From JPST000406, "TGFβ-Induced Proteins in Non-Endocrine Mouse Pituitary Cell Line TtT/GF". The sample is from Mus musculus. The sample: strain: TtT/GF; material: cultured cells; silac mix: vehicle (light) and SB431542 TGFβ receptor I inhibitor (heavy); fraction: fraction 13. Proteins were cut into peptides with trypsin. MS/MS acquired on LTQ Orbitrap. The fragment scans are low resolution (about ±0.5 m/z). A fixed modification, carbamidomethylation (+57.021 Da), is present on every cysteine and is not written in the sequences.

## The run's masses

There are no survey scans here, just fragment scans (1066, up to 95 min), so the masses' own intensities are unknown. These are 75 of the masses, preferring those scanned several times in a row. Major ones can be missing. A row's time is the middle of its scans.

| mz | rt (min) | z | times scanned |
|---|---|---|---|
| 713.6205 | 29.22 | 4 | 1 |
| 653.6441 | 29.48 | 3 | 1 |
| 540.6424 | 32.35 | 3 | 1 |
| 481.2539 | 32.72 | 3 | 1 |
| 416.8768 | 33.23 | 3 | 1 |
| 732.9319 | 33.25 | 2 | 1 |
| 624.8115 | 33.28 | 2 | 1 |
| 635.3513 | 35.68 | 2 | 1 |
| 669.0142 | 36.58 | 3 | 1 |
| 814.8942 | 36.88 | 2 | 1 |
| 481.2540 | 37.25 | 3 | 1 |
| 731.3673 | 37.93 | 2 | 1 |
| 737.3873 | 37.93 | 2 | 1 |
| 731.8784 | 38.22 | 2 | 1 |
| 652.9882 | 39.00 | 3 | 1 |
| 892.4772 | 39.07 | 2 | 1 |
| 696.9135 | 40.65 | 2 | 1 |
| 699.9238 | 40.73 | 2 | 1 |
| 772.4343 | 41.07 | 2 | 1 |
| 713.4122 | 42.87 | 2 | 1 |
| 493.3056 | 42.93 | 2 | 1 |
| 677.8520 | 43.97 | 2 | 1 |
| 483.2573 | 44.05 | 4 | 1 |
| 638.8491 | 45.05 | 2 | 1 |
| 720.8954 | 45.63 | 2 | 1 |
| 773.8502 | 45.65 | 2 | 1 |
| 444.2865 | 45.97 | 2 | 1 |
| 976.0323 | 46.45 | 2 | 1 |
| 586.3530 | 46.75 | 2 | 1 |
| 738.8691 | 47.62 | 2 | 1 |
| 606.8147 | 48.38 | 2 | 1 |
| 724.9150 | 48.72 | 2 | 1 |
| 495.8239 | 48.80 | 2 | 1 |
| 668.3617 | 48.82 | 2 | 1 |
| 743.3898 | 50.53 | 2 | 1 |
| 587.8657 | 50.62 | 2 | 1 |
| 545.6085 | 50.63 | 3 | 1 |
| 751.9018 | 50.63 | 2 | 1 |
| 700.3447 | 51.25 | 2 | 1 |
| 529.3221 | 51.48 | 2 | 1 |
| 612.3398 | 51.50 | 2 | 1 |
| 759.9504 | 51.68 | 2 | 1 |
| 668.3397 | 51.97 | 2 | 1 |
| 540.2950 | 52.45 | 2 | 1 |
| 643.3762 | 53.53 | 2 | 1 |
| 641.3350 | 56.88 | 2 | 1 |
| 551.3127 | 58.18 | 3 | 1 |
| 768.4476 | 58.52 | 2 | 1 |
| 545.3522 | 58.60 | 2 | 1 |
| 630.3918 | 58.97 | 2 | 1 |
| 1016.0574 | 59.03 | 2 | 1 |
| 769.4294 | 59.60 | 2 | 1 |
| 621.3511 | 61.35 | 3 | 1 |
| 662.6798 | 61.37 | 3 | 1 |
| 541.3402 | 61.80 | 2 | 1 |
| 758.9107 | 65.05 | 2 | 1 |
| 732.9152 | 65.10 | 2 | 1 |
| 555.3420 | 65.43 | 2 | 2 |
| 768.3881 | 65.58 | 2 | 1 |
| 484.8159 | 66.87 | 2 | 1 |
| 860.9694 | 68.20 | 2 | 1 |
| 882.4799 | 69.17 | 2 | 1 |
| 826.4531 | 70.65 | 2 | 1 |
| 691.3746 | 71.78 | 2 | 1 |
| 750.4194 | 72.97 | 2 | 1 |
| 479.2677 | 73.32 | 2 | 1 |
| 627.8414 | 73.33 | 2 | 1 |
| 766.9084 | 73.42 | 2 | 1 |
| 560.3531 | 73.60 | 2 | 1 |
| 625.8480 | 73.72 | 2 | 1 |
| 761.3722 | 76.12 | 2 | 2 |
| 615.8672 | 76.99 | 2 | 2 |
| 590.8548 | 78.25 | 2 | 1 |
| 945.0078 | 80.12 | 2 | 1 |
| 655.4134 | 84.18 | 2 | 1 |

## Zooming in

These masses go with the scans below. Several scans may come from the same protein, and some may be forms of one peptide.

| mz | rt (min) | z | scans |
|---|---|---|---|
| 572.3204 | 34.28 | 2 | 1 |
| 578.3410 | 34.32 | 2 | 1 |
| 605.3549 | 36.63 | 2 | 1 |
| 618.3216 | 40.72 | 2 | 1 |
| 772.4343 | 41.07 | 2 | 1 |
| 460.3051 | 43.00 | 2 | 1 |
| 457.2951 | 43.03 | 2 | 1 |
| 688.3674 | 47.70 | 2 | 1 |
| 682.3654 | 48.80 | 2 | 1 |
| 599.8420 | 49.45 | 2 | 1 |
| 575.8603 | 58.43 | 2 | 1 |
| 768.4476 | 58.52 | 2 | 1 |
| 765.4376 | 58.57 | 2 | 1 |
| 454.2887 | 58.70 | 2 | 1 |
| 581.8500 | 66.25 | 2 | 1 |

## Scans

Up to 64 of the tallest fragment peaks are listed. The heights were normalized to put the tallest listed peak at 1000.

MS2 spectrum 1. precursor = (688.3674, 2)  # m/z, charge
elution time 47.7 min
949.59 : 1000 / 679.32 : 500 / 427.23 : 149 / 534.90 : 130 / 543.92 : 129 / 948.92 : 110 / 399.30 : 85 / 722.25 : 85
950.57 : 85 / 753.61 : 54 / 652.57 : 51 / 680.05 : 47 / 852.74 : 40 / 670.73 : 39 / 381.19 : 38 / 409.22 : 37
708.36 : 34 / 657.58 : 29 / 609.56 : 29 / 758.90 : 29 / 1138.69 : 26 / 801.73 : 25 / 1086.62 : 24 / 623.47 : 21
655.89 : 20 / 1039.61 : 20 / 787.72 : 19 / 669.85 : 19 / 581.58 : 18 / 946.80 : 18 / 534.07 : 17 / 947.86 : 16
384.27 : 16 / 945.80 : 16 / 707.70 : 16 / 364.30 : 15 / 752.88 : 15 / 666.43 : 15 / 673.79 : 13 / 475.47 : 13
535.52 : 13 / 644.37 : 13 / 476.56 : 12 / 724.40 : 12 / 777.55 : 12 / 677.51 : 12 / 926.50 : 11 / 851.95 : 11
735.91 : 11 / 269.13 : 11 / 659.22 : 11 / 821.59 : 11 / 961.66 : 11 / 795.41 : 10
Match: ASMHPVTAMLVGR[Label:13C(6)]
P(correct): 0.99
From: Leukotriene A-4 hydrolase (Lta4h, P24527)
Ions assigned: [(652.57, "y6"), (753.61, "y7 +T"), (852.74, "y8 +V"), (949.59, "y9 +P"), (1086.62, "y10 +H"), (543.92, "y10^2"), (609.56, "y11^2 +M"), (427.23, "b4"), (623.47, "b6 +PV"), (1138.69, "b11"), (534.90, "y10-H2O^2"), (409.22, "b4-H2O"), (399.30, "a4"), (679.32, "precursor-H2O^2"), (950.57, "y9+i")]

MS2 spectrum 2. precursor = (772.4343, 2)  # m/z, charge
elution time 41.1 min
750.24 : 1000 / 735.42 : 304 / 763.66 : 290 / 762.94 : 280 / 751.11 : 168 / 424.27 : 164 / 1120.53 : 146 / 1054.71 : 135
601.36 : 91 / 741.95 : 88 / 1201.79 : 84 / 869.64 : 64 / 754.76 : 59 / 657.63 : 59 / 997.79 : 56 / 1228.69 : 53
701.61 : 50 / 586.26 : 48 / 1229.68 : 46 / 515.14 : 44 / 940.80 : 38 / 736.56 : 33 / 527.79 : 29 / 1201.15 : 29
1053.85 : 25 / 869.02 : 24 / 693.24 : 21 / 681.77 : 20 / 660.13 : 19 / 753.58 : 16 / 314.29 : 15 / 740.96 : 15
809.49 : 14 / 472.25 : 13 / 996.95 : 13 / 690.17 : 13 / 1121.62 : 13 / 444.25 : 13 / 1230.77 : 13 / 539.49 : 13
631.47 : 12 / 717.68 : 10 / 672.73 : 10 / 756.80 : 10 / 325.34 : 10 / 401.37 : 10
Match: AASIFGGAK[Label:13C(6)]PVDTAAR[Label:13C(6)]
P(correct): 0.99
From: Eukaryotic translation initiation factor 4B (Eif4b, Q8BGD9)
Ions assigned: [(424.27, "y4"), (735.42, "y7 +PVD"), (869.64, "y8 +K[Label:13C(6)]"), (940.80, "y9 +A"), (997.79, "y10 +G"), (1054.71, "y11 +G"), (527.79, "y11^2"), (1201.79, "y12 +F"), (601.36, "y12^2"), (701.61, "y14^2 +SI"), (1120.53, "b12"), (586.26, "b7-H2O"), (657.63, "b8-H2O"), (763.66, "precursor-H2O^2"), (736.56, "y7+i"), (1121.62, "b12+i")]

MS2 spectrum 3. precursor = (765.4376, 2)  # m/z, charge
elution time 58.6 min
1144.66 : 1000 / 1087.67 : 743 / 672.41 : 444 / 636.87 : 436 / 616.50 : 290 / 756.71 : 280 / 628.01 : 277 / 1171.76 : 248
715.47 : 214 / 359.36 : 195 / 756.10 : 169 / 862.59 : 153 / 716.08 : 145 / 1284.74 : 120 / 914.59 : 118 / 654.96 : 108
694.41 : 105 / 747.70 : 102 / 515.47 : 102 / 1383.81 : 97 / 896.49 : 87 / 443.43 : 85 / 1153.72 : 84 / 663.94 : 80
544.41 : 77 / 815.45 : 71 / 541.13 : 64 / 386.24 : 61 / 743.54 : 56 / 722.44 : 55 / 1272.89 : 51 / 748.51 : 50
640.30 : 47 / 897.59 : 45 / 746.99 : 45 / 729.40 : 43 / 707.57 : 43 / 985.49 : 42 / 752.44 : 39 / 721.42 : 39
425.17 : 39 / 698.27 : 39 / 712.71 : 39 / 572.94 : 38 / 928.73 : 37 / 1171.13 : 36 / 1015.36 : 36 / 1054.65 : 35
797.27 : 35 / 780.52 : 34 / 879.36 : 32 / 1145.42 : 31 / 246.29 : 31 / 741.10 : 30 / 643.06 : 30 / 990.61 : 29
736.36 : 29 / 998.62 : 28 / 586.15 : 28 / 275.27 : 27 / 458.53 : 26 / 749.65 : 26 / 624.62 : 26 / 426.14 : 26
Match: VSAQGPQFVTGVIVK
P(correct): 0.99
From: La-related protein 7 (Larp7, Q05CL8)
Ions assigned: [(246.29, "y2 +VK"), (359.36, "y3 +I"), (458.53, "y4 +V"), (515.47, "y5 +G"), (616.50, "y6 +T"), (715.47, "y7 +V"), (862.59, "y8 +F"), (990.61, "y9 +Q"), (1087.67, "y10 +P"), (544.41, "y10^2"), (1144.66, "y11 +G"), (572.94, "y11^2"), (1272.89, "y12 +Q"), (636.87, "y12^2"), (672.41, "y13^2 +A"), (716.08, "y14^2 +S"), (386.24, "b4"), (443.43, "b5 +G"), (815.45, "b8 +PQF"), (914.59, "b9 +V"), (1171.76, "b12 +TGV"), (1284.74, "b13 +I"), (1383.81, "b14 +V"), (628.01, "y12-H2O^2"), (896.49, "b9-H2O"), (998.62, "b10-NH3"), (1054.65, "b11-H2O"), (1153.72, "b12-H2O"), (756.71, "precursor-H2O^2")]

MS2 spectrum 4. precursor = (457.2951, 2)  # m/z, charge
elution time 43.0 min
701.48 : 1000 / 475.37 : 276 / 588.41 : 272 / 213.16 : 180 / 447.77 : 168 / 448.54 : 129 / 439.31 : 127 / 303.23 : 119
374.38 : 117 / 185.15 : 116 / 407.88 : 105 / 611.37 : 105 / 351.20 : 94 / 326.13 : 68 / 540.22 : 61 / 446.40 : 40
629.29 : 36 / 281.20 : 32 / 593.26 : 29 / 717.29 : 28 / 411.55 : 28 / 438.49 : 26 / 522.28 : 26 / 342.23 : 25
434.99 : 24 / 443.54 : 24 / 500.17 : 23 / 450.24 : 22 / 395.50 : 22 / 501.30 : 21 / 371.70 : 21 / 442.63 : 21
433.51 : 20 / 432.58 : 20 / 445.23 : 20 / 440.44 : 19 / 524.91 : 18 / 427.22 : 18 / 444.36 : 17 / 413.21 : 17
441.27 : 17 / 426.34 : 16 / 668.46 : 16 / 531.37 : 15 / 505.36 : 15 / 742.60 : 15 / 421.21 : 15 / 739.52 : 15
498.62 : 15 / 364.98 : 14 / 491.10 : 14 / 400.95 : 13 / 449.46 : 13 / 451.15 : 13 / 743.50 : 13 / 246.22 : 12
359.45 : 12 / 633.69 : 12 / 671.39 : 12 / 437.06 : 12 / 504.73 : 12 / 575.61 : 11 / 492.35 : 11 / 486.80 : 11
Match: LVIITAGAR
P(correct): 0.99
From: L-lactate dehydrogenase A chain (Ldha, P06151) (or a close relative)
Ions assigned: [(303.23, "y3 +GAR"), (374.38, "y4 +A"), (475.37, "y5 +T"), (588.41, "y6 +I"), (701.48, "y7 +I"), (351.20, "y7^2"), (213.16, "b2 +LV"), (326.13, "b3 +I"), (439.31, "b4 +I"), (540.22, "b5 +T"), (611.37, "b6 +A"), (522.28, "b5-H2O"), (185.15, "a2"), (440.44, "b4+i")]

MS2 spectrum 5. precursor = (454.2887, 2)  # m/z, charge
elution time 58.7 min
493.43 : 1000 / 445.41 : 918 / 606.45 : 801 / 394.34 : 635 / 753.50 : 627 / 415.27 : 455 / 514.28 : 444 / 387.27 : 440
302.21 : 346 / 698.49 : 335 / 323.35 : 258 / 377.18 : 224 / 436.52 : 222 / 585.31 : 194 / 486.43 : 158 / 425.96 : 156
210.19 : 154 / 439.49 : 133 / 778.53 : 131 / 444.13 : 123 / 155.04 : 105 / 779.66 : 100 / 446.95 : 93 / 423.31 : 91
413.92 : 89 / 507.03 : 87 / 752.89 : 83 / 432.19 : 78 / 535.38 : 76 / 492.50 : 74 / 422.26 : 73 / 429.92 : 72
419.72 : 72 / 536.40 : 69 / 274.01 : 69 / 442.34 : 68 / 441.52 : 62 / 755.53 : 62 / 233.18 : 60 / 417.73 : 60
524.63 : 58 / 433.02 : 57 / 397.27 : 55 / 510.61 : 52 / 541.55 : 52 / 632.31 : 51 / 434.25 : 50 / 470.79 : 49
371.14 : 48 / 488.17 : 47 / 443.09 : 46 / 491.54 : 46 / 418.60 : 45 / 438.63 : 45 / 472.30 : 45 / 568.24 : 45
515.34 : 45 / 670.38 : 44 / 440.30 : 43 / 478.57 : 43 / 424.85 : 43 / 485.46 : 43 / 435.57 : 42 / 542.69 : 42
Match: GPFLVALGK[Label:13C(6)]
P(correct): 0.99
From: PDZ and LIM domain protein 5 (Pdlim5, Q8CI51)
Ions assigned: [(210.19, "y2 +GK[Label:13C(6)]"), (323.35, "y3 +L"), (394.34, "y4 +A"), (493.43, "y5 +V"), (606.45, "y6 +L"), (753.50, "y7 +F"), (425.96, "y8^2 +P"), (155.04, "b2 +GP"), (302.21, "b3 +F"), (415.27, "b4 +L"), (514.28, "b5 +V"), (585.31, "b6 +A"), (698.49, "b7 +L"), (755.53, "b8 +G"), (397.27, "b4-H2O"), (445.41, "precursor-H2O^2"), (515.34, "b5+i")]

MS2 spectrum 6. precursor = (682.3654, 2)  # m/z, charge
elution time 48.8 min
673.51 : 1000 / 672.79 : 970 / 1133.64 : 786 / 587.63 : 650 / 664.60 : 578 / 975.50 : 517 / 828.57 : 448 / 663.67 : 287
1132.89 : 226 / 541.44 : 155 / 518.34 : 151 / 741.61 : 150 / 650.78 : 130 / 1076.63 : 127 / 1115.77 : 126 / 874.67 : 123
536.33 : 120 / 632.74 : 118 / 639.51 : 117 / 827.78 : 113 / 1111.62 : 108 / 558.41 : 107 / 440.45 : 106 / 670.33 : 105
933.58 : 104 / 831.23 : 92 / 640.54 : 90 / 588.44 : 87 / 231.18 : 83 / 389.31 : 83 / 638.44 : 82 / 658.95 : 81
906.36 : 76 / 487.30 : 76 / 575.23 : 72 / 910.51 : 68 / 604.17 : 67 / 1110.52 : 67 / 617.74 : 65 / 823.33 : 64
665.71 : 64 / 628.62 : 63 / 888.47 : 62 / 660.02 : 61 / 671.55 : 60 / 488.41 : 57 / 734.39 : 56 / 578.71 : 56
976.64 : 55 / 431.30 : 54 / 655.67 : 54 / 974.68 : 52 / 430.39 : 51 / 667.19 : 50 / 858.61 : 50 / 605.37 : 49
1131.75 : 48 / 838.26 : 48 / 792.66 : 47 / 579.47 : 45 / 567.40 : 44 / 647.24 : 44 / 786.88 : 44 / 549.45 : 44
Match: VMGTFSTVTSTVK[Label:13C(6)]
P(correct): 0.99
From: Signal recognition particle receptor subunit alpha (Srpra, Q9DBG7)
Ions assigned: [(440.45, "y4"), (541.44, "y5 +T"), (741.61, "y7 +TV"), (828.57, "y8 +S"), (975.50, "y9 +F"), (1076.63, "y10 +T"), (1133.64, "y11 +G"), (567.40, "y11^2"), (231.18, "b2 +VM"), (389.31, "b4 +GT"), (536.33, "b5 +F"), (1115.77, "y11-H2O"), (558.41, "y11-H2O^2"), (518.34, "b5-H2O"), (673.51, "precursor-H2O^2"), (976.64, "y9+i")]

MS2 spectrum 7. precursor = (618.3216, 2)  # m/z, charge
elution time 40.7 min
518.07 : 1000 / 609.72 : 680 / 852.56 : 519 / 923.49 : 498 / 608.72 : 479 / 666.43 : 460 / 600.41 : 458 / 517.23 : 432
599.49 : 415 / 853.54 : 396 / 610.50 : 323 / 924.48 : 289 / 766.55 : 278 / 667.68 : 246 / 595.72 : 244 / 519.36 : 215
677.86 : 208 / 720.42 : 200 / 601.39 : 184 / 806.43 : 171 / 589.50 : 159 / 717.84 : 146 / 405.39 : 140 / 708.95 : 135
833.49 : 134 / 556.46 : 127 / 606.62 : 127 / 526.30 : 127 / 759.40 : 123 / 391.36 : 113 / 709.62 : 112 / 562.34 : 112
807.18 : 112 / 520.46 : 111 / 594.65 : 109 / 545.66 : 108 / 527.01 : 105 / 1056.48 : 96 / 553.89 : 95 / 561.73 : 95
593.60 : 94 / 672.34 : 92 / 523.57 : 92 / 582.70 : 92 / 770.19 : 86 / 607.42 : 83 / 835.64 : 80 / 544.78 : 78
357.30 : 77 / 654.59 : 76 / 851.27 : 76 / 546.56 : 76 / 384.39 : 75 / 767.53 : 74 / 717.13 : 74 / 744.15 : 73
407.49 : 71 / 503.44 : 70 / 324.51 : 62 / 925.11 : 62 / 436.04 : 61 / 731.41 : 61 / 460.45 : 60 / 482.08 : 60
Match: LAQAWFNSHR[Label:13C(6)]
P(correct): 0.99
From: PAT complex subunit CCDC47 (Ccdc47, Q9D024)
Ions assigned: [(405.39, "y3 +SHR[Label:13C(6)]"), (519.36, "y4 +N"), (666.43, "y5 +F"), (852.56, "y6 +W"), (923.49, "y7 +A"), (384.39, "b4"), (609.72, "precursor-H2O^2"), (924.48, "y7+i")]

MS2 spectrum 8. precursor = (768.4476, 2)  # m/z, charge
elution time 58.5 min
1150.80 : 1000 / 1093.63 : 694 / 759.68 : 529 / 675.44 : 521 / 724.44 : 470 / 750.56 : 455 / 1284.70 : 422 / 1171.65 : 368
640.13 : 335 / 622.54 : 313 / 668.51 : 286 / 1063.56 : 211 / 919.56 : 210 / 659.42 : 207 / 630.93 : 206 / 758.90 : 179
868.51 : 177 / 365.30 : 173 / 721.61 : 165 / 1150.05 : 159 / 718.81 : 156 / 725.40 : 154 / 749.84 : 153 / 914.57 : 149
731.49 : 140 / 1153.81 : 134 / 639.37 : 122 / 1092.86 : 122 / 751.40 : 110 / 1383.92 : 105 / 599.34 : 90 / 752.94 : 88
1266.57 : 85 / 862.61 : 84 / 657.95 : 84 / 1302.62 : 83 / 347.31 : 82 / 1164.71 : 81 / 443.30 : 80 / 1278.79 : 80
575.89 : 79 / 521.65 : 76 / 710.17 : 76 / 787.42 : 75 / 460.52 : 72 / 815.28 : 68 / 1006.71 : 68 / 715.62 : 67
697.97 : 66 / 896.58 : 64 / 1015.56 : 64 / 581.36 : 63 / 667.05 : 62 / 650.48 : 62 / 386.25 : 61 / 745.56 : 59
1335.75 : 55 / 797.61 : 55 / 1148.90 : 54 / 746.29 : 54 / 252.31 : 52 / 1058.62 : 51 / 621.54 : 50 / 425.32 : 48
Against scan 3, the neutral mass is about 6.02 Da heavier. The peaks in common include that scan's b4, b5, b8, b9, b12, b13 and b14. Moved by the same mass: scan 3's y2 to 252.31, y3 to 365.30, y5 to 521.65, y6 to 622.54, y7 to 721.61.
Match: VSAQGPQFVTGVIVK[Label:13C(6)]
P(correct): 0.99
From: La-related protein 7 (Larp7, Q05CL8)
Ions assigned: [(252.31, "y2 +VK[Label:13C(6)]"), (365.30, "y3 +I"), (521.65, "y5 +GV"), (622.54, "y6 +T"), (721.61, "y7 +V"), (868.51, "y8 +F"), (1093.63, "y10 +PQ"), (1150.80, "y11 +G"), (575.89, "y11^2"), (1278.79, "y12 +Q"), (640.13, "y12^2"), (675.44, "y13^2 +A"), (386.25, "b4"), (443.30, "b5 +G"), (668.51, "b7 +PQ"), (815.28, "b8 +F"), (914.57, "b9 +V"), (1015.56, "b10 +T"), (1171.65, "b12 +GV"), (1284.70, "b13 +I"), (1383.92, "b14 +V"), (347.31, "y3-H2O"), (630.93, "y12-H2O^2"), (710.17, "y14-H2O^2"), (425.32, "b5-H2O"), (650.48, "b7-H2O"), (797.61, "b8-H2O"), (896.58, "b9-H2O"), (1153.81, "b12-H2O"), (787.42, "a8"), (759.68, "precursor-H2O^2")]

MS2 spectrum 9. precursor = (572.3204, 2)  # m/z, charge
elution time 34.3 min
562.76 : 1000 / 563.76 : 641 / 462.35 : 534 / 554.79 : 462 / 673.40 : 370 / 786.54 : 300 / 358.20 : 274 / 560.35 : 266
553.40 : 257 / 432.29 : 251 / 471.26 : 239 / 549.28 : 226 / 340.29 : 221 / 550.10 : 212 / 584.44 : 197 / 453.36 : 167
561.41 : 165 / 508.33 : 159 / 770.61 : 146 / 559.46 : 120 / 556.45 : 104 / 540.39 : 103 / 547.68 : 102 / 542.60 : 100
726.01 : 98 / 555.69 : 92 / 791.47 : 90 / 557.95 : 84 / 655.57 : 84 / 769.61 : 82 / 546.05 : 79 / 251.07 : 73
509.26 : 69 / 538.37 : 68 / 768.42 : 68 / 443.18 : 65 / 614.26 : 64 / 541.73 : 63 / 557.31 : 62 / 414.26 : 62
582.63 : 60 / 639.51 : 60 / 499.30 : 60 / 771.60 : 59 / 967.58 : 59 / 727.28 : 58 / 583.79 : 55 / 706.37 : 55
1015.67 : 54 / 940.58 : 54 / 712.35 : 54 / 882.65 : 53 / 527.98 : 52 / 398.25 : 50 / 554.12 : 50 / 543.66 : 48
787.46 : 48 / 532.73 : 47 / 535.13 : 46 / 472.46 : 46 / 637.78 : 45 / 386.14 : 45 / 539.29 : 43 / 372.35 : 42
Match: GYHLLKPMGK
P(correct): 0.99
From: Synaptic vesicle membrane protein VAT-1 homolog (Vat1, Q62465)
Ions assigned: [(432.29, "y4"), (560.35, "y5 +K"), (673.40, "y6 +L"), (786.54, "y7 +L"), (462.35, "y8^2 +H"), (358.20, "b3 +GYH"), (471.26, "b4 +L"), (584.44, "b5 +L"), (712.35, "b6 +K"), (940.58, "b8 +PM"), (414.26, "y4-H2O"), (769.61, "y7-NH3"), (340.29, "b3-H2O"), (453.36, "b4-H2O"), (791.47, "b7-H2O"), (472.46, "b4+i"), (787.46, "y7+i")]

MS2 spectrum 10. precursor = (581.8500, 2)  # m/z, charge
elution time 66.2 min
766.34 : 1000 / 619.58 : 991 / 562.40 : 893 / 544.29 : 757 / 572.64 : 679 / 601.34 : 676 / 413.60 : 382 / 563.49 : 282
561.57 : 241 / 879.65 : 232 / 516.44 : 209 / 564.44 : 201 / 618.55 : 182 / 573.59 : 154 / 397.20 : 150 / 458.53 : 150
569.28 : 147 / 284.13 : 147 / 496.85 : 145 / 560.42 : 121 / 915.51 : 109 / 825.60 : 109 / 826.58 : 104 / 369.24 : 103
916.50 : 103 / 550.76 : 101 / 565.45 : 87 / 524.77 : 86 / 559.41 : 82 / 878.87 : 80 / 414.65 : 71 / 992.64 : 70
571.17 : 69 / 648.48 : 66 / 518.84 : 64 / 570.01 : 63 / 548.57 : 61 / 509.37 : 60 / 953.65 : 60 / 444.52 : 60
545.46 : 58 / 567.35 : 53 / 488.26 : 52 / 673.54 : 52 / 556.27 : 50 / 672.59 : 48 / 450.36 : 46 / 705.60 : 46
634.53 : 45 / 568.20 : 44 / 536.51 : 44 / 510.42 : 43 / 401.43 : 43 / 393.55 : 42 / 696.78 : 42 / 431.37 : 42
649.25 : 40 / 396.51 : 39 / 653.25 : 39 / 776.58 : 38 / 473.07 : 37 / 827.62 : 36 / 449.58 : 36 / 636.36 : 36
Match: GILLFGPPGTGK[Label:13C(6)]
P(correct): 0.99
From: Fidgetin-like protein 1 (Fignl1, Q8BPY9) (or a close relative)
Ions assigned: [(562.40, "y6"), (766.34, "y8 +FG"), (496.85, "y10^2 +LL"), (284.13, "b3 +GIL"), (397.20, "b4 +L"), (544.29, "b5 +F"), (601.34, "b6 +G"), (953.65, "b10"), (369.24, "a4"), (572.64, "precursor-H2O^2"), (545.46, "b5+i"), (563.49, "y6+i")]

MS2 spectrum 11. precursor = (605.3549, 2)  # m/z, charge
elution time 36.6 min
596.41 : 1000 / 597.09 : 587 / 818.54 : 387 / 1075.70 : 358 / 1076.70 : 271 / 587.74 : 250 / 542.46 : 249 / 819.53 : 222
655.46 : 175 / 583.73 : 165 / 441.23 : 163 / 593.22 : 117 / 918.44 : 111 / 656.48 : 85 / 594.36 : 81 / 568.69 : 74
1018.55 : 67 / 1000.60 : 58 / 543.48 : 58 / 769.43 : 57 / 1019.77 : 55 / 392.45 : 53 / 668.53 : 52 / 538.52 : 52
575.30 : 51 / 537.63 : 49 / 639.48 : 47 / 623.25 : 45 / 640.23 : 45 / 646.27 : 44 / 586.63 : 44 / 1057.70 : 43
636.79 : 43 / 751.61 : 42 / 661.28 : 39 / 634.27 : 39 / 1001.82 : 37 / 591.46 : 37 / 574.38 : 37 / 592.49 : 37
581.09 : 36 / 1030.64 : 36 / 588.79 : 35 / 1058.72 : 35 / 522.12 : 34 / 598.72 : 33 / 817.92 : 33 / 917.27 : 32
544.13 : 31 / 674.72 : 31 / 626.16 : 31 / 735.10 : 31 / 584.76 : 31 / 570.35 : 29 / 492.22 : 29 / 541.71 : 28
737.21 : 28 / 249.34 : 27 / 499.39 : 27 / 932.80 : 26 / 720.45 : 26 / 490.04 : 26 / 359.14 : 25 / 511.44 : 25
Match: K[Label:13C(6)]GTVYLTPYR[Label:13C(6)]
P(correct): 0.99
From: WW domain-binding protein 2 (Wbp2, P97765)
Ions assigned: [(441.23, "y3 +PYR[Label:13C(6)]"), (542.46, "y4 +T"), (655.46, "y5 +L"), (818.54, "y6 +Y"), (1018.55, "y8 +TV"), (1075.70, "y9 +G"), (392.45, "b4"), (668.53, "b6 +YL"), (769.43, "b7 +T"), (1000.60, "y8-H2O"), (1057.70, "y9-H2O"), (751.61, "b7-H2O"), (596.41, "precursor-H2O^2"), (543.48, "y4+i"), (656.48, "y5+i"), (819.53, "y6+i"), (1076.70, "y9+i")]

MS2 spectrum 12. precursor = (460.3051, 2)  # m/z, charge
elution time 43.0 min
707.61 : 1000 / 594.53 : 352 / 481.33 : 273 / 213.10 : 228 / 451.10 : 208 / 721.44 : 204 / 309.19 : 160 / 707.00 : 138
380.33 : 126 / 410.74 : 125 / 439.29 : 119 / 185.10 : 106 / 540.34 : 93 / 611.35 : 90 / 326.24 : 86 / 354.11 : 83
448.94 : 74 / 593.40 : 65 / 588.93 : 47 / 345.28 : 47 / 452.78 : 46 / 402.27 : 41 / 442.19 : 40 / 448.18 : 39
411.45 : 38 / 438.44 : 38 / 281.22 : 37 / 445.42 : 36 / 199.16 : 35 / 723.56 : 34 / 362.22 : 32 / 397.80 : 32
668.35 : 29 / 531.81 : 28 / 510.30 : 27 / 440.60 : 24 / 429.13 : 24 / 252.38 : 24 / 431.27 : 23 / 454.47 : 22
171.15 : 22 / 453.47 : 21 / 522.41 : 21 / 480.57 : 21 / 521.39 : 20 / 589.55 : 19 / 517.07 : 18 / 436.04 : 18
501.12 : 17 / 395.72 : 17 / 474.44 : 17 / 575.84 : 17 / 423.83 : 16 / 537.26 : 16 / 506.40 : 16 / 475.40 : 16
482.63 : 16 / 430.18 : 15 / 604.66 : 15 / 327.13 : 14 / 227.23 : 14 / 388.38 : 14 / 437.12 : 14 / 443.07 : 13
Relative to scan 4, this peptide measures about 6.02 Da heavier. Shared peaks include that scan's b2, b3, b4, b5 and b6. Shifted by that mass: that scan's y3 to 309.19, y4 to 380.33, y5 to 481.33, y6 to 594.53, y7 to 707.61.
Match: LVIITAGAR[Label:13C(6)]
P(correct): 0.99
From: L-lactate dehydrogenase A chain (Ldha, P06151) (or a close relative)
Ions assigned: [(309.19, "y3 +GAR[Label:13C(6)]"), (380.33, "y4 +A"), (481.33, "y5 +T"), (594.53, "y6 +I"), (707.61, "y7 +I"), (354.11, "y7^2"), (213.10, "b2 +LV"), (326.24, "b3 +I"), (439.29, "b4 +I"), (540.34, "b5 +T"), (611.35, "b6 +A"), (668.35, "b7 +G"), (522.41, "b5-H2O"), (593.40, "b6-H2O"), (721.44, "b8-H2O"), (185.10, "a2"), (451.10, "precursor-H2O^2")]

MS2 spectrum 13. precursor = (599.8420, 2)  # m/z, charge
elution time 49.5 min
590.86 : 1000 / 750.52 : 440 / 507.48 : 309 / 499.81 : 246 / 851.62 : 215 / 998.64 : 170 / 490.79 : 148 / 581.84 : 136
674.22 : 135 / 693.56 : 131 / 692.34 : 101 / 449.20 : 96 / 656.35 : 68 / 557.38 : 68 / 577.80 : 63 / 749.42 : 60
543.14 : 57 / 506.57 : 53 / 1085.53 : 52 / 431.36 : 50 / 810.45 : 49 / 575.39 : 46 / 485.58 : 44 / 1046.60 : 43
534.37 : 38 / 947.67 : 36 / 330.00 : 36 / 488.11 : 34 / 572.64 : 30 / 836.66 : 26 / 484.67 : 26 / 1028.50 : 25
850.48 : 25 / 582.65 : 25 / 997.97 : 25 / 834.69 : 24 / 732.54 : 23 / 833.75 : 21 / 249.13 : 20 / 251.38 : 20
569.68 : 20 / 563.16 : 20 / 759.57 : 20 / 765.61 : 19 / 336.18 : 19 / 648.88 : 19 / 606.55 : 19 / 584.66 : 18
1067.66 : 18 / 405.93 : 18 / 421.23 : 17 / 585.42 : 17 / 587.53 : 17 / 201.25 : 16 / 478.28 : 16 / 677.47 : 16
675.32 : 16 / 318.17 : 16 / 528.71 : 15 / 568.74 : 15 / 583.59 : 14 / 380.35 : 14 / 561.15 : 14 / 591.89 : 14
Match: ISFTGSVPTGVK[Label:13C(6)]
P(correct): 0.99
From: 4-trimethylaminobutyraldehyde dehydrogenase (Aldh9a1, Q9JLJ2)
Ions assigned: [(507.48, "y5"), (693.56, "y7 +SV"), (750.52, "y8 +G"), (851.62, "y9 +T"), (998.64, "y10 +F"), (499.81, "y10^2"), (1085.53, "y11 +S"), (449.20, "b4"), (692.34, "b7 +GSV"), (947.67, "b10 +PTG"), (1046.60, "b11 +V"), (732.54, "y8-H2O"), (490.79, "y10-H2O^2"), (431.36, "b4-H2O"), (575.39, "b6-H2O"), (674.22, "b7-H2O"), (1028.50, "b11-H2O"), (590.86, "precursor-H2O^2"), (675.32, "b7-H2O+i")]

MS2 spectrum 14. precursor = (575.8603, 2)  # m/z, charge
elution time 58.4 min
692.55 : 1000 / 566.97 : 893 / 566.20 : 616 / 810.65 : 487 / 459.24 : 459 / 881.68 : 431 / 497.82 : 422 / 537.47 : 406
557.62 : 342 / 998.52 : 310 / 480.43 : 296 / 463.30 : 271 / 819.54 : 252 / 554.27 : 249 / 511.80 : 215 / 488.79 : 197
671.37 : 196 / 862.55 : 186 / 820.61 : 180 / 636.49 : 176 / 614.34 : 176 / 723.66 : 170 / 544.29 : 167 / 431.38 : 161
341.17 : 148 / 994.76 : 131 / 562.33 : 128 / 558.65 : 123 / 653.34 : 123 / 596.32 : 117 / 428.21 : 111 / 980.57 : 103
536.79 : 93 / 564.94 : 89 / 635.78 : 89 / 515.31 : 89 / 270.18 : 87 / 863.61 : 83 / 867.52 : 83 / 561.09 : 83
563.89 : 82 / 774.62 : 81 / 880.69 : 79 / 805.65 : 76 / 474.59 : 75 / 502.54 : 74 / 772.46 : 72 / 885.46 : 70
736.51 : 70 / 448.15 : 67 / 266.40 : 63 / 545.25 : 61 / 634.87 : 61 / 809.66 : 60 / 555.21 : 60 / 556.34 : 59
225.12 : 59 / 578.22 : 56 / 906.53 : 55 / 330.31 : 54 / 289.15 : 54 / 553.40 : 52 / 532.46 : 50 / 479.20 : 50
Match: GVIASSVGTILK[Label:13C(6)]
P(correct): 0.99
From: CTP synthase 1 (Ctps1, P70698)
Ions assigned: [(266.40, "y2 +LK[Label:13C(6)]"), (480.43, "y4 +TI"), (537.47, "y5 +G"), (636.49, "y6 +V"), (723.66, "y7 +S"), (810.65, "y8 +S"), (881.68, "y9 +A"), (994.76, "y10 +I"), (497.82, "y10^2"), (270.18, "b3 +GVI"), (341.17, "b4 +A"), (428.21, "b5 +S"), (515.31, "b6 +S"), (614.34, "b7 +V"), (671.37, "b8 +G"), (772.46, "b9 +T"), (885.46, "b10 +I"), (998.52, "b11 +L"), (463.30, "y4-NH3"), (596.32, "b7-H2O"), (653.34, "b8-H2O"), (867.52, "b10-H2O"), (980.57, "b11-H2O"), (566.97, "precursor-H2O^2")]

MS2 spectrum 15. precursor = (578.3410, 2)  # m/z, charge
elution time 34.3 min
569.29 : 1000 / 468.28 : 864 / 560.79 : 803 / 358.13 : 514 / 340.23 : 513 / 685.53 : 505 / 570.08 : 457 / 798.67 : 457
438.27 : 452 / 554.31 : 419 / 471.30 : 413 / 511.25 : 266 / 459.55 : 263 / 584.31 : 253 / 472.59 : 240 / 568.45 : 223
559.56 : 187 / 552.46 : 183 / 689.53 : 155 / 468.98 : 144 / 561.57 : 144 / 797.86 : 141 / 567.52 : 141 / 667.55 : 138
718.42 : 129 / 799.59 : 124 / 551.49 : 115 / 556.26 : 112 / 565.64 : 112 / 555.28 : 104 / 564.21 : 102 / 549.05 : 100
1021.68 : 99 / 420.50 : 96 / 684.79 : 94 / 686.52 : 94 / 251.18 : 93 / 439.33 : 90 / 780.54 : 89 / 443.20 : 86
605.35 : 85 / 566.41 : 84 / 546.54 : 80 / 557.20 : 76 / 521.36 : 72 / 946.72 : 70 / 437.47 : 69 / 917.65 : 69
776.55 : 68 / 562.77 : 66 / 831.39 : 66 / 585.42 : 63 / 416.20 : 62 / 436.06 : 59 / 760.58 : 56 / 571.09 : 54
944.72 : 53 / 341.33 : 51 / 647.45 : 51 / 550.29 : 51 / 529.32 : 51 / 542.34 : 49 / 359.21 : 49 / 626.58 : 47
Against scan 9, the neutral mass is about 12.04 Da heavier. The peaks in common include scan 9's b3, b4 and b5. Moved by the same mass, divided by the ion's charge: that scan's y6 to 685.53, y7 to 798.67, y8^2 to 468.28.
Match: GYHLLK[Label:13C(6)]PMGK[Label:13C(6)]
P(correct): 0.99
From: Synaptic vesicle membrane protein VAT-1 homolog (Vat1, Q62465)
Ions assigned: [(438.27, "y4"), (685.53, "y6 +LK[Label:13C(6)]"), (798.67, "y7 +L"), (468.28, "y8^2 +H"), (358.13, "b3 +GYH"), (471.30, "b4 +L"), (584.31, "b5 +L"), (718.42, "b6 +K[Label:13C(6)]"), (780.54, "y7-H2O"), (917.65, "y8-H2O"), (340.23, "b3-H2O"), (443.20, "a4"), (569.29, "precursor-H2O^2"), (359.21, "b3+i"), (439.33, "y4+i"), (585.42, "b5+i"), (686.52, "y6+i"), (799.59, "y7+i")]

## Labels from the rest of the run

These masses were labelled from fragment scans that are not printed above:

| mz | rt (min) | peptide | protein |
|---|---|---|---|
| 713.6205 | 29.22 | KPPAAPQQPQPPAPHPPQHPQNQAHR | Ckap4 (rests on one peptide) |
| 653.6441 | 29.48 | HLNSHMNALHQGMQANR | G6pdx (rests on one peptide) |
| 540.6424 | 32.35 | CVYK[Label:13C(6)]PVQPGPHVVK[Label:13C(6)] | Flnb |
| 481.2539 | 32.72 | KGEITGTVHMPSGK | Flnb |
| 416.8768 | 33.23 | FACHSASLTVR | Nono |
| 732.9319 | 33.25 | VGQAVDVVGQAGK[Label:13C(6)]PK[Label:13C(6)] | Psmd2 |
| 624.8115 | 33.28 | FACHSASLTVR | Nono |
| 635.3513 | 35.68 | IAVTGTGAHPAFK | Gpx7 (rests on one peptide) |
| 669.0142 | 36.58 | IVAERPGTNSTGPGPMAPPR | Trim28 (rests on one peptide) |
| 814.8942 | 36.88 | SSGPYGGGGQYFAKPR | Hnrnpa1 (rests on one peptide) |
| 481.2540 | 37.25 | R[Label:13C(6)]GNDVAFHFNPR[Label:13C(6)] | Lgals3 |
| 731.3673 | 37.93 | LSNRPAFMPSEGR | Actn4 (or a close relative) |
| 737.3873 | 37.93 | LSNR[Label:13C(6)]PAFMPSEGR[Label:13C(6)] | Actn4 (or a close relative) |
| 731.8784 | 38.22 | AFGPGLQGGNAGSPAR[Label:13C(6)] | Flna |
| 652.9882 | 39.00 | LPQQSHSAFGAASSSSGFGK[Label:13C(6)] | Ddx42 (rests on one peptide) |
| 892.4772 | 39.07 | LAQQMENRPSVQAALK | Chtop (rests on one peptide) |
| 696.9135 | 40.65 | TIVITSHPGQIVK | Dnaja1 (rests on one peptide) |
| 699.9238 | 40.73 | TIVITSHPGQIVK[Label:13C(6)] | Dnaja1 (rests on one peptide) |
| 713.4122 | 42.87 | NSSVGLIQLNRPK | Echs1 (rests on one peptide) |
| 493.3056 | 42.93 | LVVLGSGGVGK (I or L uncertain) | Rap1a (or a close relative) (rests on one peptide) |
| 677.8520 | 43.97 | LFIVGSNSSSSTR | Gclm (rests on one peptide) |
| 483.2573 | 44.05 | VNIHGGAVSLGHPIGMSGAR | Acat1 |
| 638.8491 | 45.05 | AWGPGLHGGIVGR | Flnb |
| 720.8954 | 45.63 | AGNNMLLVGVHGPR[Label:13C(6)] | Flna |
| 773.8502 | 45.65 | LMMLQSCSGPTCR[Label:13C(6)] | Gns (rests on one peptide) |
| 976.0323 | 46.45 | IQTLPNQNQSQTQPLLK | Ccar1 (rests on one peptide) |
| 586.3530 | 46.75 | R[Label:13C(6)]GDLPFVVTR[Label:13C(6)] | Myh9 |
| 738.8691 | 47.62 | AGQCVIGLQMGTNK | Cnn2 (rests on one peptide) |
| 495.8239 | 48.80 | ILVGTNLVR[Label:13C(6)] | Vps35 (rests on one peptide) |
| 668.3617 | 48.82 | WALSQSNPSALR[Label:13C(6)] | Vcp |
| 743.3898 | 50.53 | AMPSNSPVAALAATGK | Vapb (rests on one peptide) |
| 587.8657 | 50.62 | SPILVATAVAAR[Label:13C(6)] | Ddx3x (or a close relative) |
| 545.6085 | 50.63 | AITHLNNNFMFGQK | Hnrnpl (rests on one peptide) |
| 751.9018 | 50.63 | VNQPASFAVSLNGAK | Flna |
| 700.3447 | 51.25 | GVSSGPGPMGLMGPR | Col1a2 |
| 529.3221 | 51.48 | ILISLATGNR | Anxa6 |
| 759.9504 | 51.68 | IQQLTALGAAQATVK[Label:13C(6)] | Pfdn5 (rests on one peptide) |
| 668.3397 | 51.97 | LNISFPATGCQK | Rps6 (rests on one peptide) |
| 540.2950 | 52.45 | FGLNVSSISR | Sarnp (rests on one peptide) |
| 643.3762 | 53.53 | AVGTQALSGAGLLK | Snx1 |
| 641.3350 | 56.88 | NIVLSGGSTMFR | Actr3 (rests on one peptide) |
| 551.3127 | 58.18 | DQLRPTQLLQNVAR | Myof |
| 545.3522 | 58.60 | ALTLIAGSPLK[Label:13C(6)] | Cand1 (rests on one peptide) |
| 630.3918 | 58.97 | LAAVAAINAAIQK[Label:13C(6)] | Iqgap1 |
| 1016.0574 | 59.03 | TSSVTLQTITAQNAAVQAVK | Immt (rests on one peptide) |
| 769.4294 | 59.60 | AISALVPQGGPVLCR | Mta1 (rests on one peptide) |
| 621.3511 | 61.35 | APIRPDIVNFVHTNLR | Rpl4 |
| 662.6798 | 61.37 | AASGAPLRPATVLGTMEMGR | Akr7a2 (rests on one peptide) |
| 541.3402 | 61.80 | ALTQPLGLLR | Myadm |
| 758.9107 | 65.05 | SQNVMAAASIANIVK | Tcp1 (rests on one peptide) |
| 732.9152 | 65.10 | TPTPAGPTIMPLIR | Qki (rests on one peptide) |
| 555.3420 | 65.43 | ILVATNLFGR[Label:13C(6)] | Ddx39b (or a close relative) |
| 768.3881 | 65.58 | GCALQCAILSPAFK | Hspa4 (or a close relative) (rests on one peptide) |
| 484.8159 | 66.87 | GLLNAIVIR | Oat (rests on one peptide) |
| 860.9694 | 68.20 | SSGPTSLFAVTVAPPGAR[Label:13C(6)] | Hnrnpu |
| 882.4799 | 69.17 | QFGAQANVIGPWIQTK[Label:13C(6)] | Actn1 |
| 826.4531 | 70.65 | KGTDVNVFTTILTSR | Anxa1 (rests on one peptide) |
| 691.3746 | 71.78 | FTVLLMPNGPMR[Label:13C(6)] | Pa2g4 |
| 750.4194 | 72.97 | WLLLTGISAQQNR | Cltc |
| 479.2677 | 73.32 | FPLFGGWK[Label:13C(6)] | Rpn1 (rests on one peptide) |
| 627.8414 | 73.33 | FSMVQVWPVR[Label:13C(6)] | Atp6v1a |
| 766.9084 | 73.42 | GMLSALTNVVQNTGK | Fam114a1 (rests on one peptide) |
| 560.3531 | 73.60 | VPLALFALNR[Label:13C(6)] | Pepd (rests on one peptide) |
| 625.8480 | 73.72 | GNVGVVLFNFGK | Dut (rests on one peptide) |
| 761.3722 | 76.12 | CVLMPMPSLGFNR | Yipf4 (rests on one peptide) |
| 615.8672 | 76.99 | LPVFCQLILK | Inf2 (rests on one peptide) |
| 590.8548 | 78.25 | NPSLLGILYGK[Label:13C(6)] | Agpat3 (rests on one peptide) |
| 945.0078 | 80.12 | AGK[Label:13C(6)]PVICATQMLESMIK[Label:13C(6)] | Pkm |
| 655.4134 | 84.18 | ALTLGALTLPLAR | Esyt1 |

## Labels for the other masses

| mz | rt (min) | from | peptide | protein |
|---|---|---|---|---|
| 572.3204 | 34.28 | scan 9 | GYHLLKPMGK | Vat1 |
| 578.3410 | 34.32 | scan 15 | GYHLLK[Label:13C(6)]PMGK[Label:13C(6)] | Vat1 |
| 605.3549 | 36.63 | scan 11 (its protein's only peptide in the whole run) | K[Label:13C(6)]GTVYLTPYR[Label:13C(6)] | Wbp2 (rests on one peptide) |
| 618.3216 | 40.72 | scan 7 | LAQAWFNSHR[Label:13C(6)] | Ccdc47 |
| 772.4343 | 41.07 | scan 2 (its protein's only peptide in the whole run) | AASIFGGAK[Label:13C(6)]PVDTAAR[Label:13C(6)] | Eif4b (rests on one peptide) |
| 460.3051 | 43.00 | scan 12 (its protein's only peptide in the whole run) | LVIITAGAR[Label:13C(6)] | Ldha (or a close relative) (rests on one peptide) |
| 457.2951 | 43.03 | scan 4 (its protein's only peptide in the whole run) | LVIITAGAR | Ldha (or a close relative) (rests on one peptide) |
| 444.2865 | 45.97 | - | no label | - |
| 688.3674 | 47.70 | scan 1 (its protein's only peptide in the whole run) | ASMHPVTAMLVGR[Label:13C(6)] | Lta4h (rests on one peptide) |
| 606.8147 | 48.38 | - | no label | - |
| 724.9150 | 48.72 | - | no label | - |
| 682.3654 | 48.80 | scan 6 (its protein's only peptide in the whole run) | VMGTFSTVTSTVK[Label:13C(6)] | Srpra (rests on one peptide) |
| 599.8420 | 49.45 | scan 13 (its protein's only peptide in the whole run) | ISFTGSVPTGVK[Label:13C(6)] | Aldh9a1 (rests on one peptide) |
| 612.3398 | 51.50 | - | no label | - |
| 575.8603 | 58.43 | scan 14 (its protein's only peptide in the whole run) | GVIASSVGTILK[Label:13C(6)] | Ctps1 (rests on one peptide) |
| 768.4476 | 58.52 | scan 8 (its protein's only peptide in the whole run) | VSAQGPQFVTGVIVK[Label:13C(6)] | Larp7 (rests on one peptide) |
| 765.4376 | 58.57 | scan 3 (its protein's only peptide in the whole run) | VSAQGPQFVTGVIVK | Larp7 (rests on one peptide) |
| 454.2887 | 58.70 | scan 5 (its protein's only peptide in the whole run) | GPFLVALGK[Label:13C(6)] | Pdlim5 (rests on one peptide) |
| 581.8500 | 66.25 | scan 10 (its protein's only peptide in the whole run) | GILLFGPPGTGK[Label:13C(6)] | Fignl1 (or a close relative) (rests on one peptide) |